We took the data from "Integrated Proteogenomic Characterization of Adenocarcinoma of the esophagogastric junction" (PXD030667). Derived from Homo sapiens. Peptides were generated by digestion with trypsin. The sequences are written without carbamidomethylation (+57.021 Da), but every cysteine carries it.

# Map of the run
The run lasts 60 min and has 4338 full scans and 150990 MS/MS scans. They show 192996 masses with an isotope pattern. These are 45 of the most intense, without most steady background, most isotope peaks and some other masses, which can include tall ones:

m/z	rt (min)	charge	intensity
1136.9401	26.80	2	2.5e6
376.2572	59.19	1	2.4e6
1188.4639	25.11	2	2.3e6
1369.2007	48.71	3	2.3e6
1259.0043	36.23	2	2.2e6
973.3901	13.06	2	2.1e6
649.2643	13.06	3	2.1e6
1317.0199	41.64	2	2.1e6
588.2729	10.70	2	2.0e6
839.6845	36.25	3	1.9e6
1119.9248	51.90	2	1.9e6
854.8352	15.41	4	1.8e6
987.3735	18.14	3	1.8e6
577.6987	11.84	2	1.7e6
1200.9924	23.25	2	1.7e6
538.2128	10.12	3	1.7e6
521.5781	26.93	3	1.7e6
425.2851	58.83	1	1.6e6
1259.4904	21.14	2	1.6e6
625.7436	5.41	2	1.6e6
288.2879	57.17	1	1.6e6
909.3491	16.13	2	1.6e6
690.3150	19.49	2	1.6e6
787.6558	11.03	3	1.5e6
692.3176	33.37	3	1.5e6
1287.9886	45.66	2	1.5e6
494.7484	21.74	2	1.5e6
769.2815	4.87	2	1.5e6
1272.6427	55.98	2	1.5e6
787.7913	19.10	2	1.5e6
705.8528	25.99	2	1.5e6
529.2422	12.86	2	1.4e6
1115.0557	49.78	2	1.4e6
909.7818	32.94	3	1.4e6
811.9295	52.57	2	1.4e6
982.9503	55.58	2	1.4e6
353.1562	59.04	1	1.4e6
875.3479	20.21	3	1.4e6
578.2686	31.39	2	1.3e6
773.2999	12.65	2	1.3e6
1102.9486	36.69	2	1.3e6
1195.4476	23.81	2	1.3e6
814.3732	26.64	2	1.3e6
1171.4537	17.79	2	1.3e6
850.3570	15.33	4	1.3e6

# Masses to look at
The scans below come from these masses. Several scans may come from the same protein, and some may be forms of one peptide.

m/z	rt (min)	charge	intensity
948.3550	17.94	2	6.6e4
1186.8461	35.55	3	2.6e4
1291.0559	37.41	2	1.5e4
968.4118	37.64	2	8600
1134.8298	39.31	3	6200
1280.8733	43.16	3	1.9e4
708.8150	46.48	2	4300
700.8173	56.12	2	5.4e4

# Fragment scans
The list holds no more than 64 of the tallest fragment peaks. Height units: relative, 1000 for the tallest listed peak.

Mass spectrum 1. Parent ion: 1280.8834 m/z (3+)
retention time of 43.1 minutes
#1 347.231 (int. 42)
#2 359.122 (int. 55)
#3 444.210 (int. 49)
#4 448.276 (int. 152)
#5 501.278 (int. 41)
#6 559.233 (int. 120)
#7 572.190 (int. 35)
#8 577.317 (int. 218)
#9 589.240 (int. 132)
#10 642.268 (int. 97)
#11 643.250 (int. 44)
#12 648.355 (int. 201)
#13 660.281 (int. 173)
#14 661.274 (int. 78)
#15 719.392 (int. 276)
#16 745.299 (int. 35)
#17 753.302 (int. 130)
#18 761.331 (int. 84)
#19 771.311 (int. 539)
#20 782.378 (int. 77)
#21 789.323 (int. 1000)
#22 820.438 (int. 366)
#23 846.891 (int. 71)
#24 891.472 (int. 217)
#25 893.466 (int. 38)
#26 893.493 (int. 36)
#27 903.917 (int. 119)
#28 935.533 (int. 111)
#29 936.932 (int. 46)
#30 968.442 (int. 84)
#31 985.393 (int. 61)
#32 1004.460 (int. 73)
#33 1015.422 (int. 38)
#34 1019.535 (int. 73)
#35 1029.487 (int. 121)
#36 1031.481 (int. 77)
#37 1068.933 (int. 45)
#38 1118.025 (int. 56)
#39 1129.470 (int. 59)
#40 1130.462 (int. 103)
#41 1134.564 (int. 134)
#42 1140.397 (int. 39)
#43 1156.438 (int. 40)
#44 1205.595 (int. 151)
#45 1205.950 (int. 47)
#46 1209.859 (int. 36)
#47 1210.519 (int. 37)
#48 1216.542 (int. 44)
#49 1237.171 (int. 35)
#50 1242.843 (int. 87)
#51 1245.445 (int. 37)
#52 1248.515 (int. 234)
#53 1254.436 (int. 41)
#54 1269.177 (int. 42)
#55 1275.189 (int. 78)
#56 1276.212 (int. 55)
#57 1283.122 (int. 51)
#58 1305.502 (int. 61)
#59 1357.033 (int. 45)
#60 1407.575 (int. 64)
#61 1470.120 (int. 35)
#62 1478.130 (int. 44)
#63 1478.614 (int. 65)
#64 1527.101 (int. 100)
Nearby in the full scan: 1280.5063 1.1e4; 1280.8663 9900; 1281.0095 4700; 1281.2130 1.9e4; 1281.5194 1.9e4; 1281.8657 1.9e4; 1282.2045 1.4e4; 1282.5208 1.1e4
Assignments:
501.278	y5
589.240	b6
936.932	y19++
1029.487	y11
1068.933	b22++
1118.025	y23++
1275.189	precursor-NH3+++
Best match: DTGSEVPSGSGHGPCT[Phospho]PPPAPANFEDVAPTGSGEPGATR, probability 45%; alternatively DTGSEVPS[Phospho]GSGHGPCTPPPAPANFEDVAPTGSGEPGATR, probability 5%; alternatively DTGSEVPSGS[Phospho]GHGPCTPPPAPANFEDVAPTGSGEPGATR, probability 5%
These differ only in where the modification sits.
Protein: Histone-lysine N-methyltransferase SETD1A (SETD1A, O15047), if the peptide is right

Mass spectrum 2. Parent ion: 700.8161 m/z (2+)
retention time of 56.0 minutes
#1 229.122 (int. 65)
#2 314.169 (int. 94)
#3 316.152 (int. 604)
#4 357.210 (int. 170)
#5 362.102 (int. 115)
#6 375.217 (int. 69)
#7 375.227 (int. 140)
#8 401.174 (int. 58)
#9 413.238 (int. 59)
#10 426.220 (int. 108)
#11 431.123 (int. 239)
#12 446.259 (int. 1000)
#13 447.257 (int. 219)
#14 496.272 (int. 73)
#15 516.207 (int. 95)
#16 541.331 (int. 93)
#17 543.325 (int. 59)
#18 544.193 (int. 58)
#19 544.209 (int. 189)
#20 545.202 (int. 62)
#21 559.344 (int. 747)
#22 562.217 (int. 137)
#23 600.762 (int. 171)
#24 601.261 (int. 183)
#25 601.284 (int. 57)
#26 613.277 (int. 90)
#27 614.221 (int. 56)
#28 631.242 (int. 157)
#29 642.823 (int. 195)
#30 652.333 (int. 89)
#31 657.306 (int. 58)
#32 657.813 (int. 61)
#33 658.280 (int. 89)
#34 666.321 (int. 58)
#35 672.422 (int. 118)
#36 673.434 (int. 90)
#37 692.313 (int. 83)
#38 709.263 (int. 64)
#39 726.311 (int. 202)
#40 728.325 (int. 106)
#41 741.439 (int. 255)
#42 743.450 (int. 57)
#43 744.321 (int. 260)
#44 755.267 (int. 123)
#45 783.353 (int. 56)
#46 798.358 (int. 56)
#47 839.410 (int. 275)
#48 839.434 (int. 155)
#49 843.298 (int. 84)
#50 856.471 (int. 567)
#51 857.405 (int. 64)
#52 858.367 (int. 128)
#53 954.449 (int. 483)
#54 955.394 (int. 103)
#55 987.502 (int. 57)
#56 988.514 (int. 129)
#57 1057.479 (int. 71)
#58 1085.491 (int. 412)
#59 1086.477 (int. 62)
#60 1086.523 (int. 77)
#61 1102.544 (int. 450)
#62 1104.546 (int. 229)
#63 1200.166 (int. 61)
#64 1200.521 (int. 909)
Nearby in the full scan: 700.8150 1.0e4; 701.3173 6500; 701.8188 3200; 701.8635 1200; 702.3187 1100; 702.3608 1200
Assignments:
314.169	internal IAE
316.152	b3
357.210	y3-H2O
362.102	internal DMD
375.227	y3
413.238	internal IAEV
446.259	y4
541.331	y5-H2O
544.209	b5-H2O
559.344	y5
562.217	b5
600.762	y10++
601.261	y10++ isotope
631.242	b6-H3PO4
657.306	y11++
657.813	y11++ isotope
672.422	y6
692.313	precursor-NH3++
741.439	y7-H3PO4
744.321	b7-H3PO4
839.434	y7
856.471	y8-H3PO4
857.405	b8-H3PO4
954.449	y8
955.394	b8
987.502	y9-H3PO4
1057.479	b10-H3PO4
1085.491	y9
1102.544	y10-H3PO4
1200.521	y10
Best match: SLDMDS[Phospho]IIAEVK, probability 99%
Protein: Keratin, type II cytoskeletal 8 (KRT8, P05787) (or a close relative)

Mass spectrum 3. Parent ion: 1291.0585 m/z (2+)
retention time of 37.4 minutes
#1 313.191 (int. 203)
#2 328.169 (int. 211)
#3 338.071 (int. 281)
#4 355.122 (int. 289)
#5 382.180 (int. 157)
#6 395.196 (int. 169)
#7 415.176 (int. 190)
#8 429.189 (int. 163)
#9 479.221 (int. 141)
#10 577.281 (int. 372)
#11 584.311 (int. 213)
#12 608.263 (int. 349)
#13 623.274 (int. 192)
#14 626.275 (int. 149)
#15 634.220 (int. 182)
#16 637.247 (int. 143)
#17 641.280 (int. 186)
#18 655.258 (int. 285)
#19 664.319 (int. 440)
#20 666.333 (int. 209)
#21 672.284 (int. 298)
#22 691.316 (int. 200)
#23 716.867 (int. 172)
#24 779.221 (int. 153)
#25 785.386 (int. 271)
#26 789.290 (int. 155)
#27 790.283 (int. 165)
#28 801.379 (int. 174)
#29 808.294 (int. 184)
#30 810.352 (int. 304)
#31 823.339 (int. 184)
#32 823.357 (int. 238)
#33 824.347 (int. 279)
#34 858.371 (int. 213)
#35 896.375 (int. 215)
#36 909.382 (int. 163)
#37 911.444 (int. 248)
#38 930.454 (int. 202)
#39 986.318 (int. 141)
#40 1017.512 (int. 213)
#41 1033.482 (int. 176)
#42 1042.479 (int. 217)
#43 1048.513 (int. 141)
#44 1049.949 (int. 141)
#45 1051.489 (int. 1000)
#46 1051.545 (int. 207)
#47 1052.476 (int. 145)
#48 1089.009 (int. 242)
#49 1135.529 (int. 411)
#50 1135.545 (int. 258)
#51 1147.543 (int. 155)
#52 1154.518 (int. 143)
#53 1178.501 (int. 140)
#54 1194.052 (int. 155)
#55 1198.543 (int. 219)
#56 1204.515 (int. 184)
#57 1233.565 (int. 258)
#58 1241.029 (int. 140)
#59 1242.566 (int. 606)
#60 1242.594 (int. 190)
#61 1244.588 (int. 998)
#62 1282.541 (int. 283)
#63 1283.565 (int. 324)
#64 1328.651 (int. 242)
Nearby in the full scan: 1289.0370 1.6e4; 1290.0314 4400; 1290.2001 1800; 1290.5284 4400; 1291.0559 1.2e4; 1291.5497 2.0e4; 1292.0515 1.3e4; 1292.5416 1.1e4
Assignments:
479.221	b6-H3PO4
577.281	y5
608.263	b7-H3PO4
664.319	y6
789.290	b8-H2O
801.379	y7
810.352	b9-H3PO4
911.444	y8-H2O
1042.479	y19-H2O++
1051.489	y19++
1135.545	y21++
1147.543	y10
1198.543	y23-H3PO4++
1244.588	y11
1282.541	precursor-NH3++
Best match: SGS[Phospho]PAPETTNESVPFAQHSSLDSR, probability 45%; alternatively S[Phospho]GSPAPETTNESVPFAQHSSLDSR, probability 40%
These differ only in where the modification sits.
Protein: Histone-lysine N-methyltransferase SETD1A (SETD1A, O15047)

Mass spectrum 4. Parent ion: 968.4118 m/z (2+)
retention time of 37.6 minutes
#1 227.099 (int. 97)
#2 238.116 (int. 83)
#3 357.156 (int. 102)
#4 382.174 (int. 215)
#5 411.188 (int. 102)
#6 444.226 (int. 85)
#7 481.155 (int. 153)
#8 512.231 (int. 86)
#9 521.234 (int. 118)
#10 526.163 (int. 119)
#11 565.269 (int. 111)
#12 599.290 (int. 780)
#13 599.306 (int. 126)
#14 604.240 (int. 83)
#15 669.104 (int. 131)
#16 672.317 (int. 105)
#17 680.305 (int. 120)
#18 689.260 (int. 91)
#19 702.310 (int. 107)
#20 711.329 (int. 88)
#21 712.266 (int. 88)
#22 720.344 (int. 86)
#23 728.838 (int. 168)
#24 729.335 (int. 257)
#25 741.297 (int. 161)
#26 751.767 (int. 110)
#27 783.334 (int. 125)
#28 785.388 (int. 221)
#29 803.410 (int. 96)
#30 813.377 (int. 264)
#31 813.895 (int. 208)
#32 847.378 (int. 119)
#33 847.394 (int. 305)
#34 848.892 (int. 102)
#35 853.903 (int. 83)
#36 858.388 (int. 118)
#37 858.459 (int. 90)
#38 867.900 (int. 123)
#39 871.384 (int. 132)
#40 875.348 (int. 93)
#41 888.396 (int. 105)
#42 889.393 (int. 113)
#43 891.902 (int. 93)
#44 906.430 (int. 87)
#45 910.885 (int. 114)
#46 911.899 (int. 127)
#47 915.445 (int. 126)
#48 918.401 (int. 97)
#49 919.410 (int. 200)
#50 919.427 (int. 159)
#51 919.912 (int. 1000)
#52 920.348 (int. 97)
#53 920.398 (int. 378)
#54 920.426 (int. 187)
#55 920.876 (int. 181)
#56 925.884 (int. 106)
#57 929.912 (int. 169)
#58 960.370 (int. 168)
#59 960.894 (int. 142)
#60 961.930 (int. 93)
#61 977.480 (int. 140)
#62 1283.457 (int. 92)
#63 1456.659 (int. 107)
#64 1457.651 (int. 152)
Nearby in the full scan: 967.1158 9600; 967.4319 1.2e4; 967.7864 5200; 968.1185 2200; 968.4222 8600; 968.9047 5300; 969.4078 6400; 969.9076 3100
Assignments:
382.174	b5-H3PO4
565.269	y10++
599.290	y5
680.305	y12++
728.838	y13++
729.335	y13++ isotope
785.388	y7
847.394	y16-H3PO4++
919.427	precursor-H3PO4++
1456.659	y13
1457.651	y13 isotope
Best match: SGS[Phospho]PAPETTNESVPFAQH, probability 40%; alternatively S[Phospho]GSPAPETTNESVPFAQH, probability 25%
These differ only in where the modification sits.
Protein: Histone-lysine N-methyltransferase SETD1A (SETD1A, O15047), if the peptide is right

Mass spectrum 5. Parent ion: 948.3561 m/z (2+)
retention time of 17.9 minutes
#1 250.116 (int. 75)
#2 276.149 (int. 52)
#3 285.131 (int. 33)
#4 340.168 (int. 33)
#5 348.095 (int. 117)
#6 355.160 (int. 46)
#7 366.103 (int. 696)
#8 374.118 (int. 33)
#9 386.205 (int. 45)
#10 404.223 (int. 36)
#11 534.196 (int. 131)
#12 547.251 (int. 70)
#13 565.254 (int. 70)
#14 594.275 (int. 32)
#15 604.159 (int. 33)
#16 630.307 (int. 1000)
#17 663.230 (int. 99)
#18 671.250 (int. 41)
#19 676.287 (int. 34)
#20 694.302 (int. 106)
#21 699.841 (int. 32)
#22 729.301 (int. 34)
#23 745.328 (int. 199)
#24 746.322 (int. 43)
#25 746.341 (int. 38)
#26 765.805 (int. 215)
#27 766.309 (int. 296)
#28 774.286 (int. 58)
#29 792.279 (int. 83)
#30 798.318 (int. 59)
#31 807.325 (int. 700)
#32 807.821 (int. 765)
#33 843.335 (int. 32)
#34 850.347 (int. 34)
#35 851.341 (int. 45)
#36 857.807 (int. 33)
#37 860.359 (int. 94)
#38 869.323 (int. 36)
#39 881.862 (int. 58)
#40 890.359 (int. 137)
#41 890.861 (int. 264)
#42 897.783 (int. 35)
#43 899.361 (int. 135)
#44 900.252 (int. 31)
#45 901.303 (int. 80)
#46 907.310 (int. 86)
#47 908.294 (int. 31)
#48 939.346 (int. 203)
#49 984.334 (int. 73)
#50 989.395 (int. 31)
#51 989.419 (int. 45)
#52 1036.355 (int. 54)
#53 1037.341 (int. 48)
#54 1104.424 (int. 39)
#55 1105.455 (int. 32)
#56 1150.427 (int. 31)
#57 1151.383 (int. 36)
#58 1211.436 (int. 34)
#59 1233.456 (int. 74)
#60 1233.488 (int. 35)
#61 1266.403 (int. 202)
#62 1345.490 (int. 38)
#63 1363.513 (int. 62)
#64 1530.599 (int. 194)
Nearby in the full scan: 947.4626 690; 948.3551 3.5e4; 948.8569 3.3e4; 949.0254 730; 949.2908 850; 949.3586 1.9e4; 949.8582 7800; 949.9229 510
Assignments:
348.095	b3-H2O
355.160	internal PEQ
366.103	b3
374.118	internal EED
386.205	y3-H2O
534.196	b5
565.254	b6-H3PO4
630.307	y5
663.230	b6
671.250	internal PAEEDE
694.302	b7-H3PO4
745.328	y6
765.805	y13++
766.309	y13++ isotope
792.279	b7
807.325	y14-H3PO4++
807.821	y14-H3PO4++ isotope
843.335	y7-NH3
860.359	y7
899.361	precursor-H3PO4++
907.310	b8
939.346	precursor-H2O++
989.395	y8
1036.355	b9
1104.424	y9
1151.383	b10
1233.488	y10
1266.403	b11
1345.490	y11-NH3
1530.599	y13
Best match: PST[Phospho]PAEEDEDDPEQEK, probability 85%; alternatively PS[Phospho]TPAEEDEDDPEQEK, probability 15%
These differ only in where the modification sits.
Protein: Histone-lysine N-methyltransferase SETD1A (SETD1A, O15047)

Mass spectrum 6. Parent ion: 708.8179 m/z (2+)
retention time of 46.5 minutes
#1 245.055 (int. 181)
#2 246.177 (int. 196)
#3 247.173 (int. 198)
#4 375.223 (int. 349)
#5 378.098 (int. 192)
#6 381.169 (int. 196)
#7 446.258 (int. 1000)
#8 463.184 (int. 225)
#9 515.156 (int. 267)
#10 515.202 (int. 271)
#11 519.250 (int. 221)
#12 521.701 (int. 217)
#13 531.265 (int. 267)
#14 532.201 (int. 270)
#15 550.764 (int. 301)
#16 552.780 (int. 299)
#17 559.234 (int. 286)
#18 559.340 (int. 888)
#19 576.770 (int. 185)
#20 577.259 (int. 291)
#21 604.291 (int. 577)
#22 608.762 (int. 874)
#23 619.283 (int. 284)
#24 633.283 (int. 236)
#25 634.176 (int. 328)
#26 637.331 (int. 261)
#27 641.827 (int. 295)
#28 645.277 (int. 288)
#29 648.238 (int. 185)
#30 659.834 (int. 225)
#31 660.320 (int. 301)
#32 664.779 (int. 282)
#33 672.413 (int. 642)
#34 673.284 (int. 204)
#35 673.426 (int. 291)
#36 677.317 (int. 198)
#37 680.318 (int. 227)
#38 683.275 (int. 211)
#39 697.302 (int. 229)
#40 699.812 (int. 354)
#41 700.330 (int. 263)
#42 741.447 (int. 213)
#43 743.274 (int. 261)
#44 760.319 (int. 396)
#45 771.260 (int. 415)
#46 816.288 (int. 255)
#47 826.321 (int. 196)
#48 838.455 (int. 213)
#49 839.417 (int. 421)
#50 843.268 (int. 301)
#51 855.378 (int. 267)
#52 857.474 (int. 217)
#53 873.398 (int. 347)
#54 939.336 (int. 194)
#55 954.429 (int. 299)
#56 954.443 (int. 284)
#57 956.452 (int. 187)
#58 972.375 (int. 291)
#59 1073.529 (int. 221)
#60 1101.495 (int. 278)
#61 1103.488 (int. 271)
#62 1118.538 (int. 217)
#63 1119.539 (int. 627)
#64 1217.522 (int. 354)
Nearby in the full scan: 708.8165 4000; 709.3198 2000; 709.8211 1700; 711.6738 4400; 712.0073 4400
Compared with scan 2, the neutral mass is about 16.00 Da heavier. Shared peaks include scan 2's y3, y4, y5, y6, y7 and y8. Shifted by that mass, divided by the ion's charge: scan 2's y9 to 1101.495, y10++ to 608.762.
Assignments:
246.177	y2
375.223	y3
446.258	y4
463.184	b4
559.340	y5
608.762	y10++
659.834	precursor-H3PO4++
672.413	y6
699.812	precursor-H2O++
741.447	y7-H3PO4
760.319	b7-H3PO4
839.417	y7
873.398	b8-H3PO4
954.443	y8
1101.495	y9
1118.538	y10-H3PO4
Best match: SLDM[Oxidation]DS[Phospho]IIAEVK, probability 99%
Protein: Keratin, type II cytoskeletal 8 (KRT8, P05787) (or a close relative)

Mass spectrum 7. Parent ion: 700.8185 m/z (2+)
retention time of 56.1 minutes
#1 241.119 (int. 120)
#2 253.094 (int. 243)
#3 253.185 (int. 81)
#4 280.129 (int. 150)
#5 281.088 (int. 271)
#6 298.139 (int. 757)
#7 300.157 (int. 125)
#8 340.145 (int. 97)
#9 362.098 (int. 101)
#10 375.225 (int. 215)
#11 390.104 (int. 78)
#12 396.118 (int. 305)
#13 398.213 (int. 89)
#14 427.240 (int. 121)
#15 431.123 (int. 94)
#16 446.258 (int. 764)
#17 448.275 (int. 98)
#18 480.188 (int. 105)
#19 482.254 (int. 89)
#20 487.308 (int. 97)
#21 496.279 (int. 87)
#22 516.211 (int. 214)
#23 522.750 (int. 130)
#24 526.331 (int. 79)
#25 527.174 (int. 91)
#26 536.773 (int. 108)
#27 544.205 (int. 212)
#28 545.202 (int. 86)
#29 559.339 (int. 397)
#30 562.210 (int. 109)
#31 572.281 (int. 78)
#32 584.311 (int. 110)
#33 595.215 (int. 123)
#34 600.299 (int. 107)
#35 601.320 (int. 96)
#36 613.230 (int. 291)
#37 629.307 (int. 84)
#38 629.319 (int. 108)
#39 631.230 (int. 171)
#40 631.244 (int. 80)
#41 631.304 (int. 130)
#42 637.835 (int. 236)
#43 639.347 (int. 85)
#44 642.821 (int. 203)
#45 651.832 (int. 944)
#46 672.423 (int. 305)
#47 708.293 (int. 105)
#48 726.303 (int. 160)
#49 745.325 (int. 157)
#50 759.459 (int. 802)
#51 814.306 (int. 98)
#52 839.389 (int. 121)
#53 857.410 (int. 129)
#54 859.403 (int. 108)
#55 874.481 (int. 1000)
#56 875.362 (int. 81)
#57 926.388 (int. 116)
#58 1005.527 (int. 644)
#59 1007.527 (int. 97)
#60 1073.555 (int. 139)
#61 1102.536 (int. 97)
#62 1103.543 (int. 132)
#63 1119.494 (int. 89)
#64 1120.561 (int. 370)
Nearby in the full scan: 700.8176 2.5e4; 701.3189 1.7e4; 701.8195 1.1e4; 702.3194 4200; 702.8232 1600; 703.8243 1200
Same precursor as scan 2 and at about the same time. A modification may sit on another residue here, which would move the fragments between the two sites. Recurring here: that scan's y3, y4, y5 and y6.
Assignments:
253.094	a2
281.088	b2
298.139	b3-H3PO4
300.157	internal AEV
362.098	internal DMD
375.225	y3
396.118	b3
446.258	y4
544.205	b5-H3PO4
559.339	y5
631.244	b6-H3PO4
651.832	precursor-H3PO4++
672.423	y6
759.459	y7
857.410	b8-H3PO4
874.481	y8
1005.527	y9
1102.536	y10-H2O
1103.543	y10-NH3
1120.561	y10
Best match: S[Phospho]LDMDSIIAEVK, probability 99%
Protein: Keratin, type II cytoskeletal 8 (KRT8, P05787) (or a close relative)

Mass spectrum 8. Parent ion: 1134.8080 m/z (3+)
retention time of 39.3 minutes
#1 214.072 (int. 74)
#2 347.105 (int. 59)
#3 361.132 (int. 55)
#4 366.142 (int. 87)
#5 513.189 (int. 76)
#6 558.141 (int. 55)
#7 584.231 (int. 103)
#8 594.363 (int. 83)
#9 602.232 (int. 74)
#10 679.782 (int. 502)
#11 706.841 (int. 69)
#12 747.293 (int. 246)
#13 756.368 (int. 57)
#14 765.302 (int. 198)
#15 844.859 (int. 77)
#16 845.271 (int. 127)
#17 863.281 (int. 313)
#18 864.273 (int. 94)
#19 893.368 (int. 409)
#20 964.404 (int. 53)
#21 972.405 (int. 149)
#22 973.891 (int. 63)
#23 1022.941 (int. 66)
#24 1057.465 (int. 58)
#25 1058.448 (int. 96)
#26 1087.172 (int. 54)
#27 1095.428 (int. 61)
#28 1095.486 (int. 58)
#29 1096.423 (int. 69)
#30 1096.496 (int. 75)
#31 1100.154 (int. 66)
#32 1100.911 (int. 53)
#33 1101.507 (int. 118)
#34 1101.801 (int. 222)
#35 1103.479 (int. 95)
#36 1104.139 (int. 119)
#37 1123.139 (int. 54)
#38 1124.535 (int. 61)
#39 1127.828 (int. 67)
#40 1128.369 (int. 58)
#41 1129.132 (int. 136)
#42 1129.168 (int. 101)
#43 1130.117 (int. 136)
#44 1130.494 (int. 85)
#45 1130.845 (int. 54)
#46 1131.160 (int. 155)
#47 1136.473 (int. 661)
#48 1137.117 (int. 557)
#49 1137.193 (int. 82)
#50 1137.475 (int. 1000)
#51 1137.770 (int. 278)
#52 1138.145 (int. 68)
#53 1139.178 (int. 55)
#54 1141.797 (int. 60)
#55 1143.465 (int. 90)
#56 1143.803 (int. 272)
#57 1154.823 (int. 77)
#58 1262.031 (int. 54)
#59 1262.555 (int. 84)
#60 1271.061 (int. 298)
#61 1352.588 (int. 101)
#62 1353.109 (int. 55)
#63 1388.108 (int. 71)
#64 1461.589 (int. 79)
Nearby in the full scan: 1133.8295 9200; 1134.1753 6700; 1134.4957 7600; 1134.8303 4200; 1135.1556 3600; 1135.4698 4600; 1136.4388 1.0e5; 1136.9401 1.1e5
Assignments:
558.141	b5
602.232	b7-H3PO4
679.782	y12++
765.302	b8-H3PO4
845.271	b8-H2O
863.281	b8
1129.132	precursor-NH3+++
Best match: S[Phospho]SSDTAAYPAGTTAVGTPGNGTPCSQDTSFSSSR, probability 30%; alternatively SSS[Phospho]DTAAYPAGTTAVGTPGNGTPCSQDTSFSSSR, probability 15%; alternatively SS[Phospho]SDTAAYPAGTTAVGTPGNGTPCSQDTSFSSSR, probability 10%; alternatively SSSDT[Phospho]AAYPAGTTAVGTPGNGTPCSQDTSFSSSR, probability 5%
These differ only in where the modification sits.
Protein: Histone-lysine N-methyltransferase SETD1A (SETD1A, O15047), if the peptide is right

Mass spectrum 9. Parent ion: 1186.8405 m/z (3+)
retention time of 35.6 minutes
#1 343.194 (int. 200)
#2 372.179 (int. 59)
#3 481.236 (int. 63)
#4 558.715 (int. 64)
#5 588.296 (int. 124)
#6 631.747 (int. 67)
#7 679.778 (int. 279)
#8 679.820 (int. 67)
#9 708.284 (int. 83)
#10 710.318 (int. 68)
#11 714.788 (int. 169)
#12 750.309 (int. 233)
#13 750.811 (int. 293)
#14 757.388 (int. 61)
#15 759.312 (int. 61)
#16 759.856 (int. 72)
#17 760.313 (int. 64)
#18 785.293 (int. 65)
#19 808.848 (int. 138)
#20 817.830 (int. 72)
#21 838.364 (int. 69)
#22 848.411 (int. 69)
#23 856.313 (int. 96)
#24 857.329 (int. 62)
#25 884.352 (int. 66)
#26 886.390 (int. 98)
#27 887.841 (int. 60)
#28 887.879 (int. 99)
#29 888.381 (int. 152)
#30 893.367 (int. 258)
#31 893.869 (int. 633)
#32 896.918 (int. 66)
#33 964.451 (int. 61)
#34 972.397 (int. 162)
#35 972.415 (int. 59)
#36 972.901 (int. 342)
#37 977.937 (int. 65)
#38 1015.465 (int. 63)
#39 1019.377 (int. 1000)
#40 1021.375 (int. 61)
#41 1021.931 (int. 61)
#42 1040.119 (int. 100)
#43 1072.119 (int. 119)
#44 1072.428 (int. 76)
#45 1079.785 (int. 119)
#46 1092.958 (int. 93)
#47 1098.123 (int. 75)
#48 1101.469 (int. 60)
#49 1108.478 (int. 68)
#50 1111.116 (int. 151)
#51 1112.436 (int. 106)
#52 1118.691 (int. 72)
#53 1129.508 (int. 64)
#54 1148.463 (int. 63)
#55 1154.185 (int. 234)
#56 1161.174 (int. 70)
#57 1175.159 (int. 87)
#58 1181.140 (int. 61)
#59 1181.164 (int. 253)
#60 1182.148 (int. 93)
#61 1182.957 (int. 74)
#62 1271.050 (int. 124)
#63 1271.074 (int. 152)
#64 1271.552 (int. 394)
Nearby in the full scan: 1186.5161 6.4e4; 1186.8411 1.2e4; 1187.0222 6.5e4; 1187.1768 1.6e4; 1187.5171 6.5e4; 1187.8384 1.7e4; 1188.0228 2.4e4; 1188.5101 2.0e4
Assignments:
558.715	b10++
679.778	y12++
710.318	b15-H3PO4++
714.788	b14-H2O++
750.309	b15-H2O++
750.811	b15-NH3++
759.312	b15++
759.856	b16-H3PO4++
808.848	b16++
856.313	b8
884.352	y17-NH3++
886.390	y8
887.879	b18++
888.381	b18++ isotope
1019.377	b9
1021.931	b21++
1101.469	y10
1154.185	precursor-H3PO4+++
1181.164	precursor-NH3+++
Best match: RSSS[Phospho]DTAAYPAGTTAVGTPGNGTPCSQDTSFSSSR, probability 25%; alternatively RSS[Phospho]SDTAAYPAGTTAVGTPGNGTPCSQDTSFSSSR, probability 25%; alternatively RS[Phospho]SSDTAAYPAGTTAVGTPGNGTPCSQDTSFSSSR, probability 25%; alternatively RSSSDT[Phospho]AAYPAGTTAVGTPGNGTPCSQDTSFSSSR, probability 15%
These differ only in where the modification sits.
Protein: Histone-lysine N-methyltransferase SETD1A (SETD1A, O15047)

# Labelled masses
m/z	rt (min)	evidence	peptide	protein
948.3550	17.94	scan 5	PST[Phospho]PAEEDEDDPEQEK (site uncertain)	SETD1A
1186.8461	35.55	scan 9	RSSS[Phospho]DTAAYPAGTTAVGTPGNGTPCSQDTSFSSSR (site uncertain)	SETD1A
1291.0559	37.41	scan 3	SGS[Phospho]PAPETTNESVPFAQHSSLDSR (site uncertain)	SETD1A
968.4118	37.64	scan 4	SGS[Phospho]PAPETTNESVPFAQH (only a guess)	SETD1A, if the peptide is right
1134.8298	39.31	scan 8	S[Phospho]SSDTAAYPAGTTAVGTPGNGTPCSQDTSFSSSR (only a guess)	SETD1A, if the peptide is right
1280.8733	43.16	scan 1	DTGSEVPSGSGHGPCT[Phospho]PPPAPANFEDVAPTGSGEPGATR (only a guess)	SETD1A, if the peptide is right
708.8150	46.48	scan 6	SLDM[Oxidation]DS[Phospho]IIAEVK	KRT8 (or a close relative)
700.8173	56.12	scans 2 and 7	SLDMDS[Phospho]IIAEVK	KRT8 (or a close relative)

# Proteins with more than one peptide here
- Scans 3, 5 and 9: 3 peptides of Histone-lysine N-methyltransferase SETD1A (SETD1A, O15047). These scans cover residues 219-253, 468-491 and 914-929 of its 1707 residues. Scans 1, 4 and 8 may belong here too.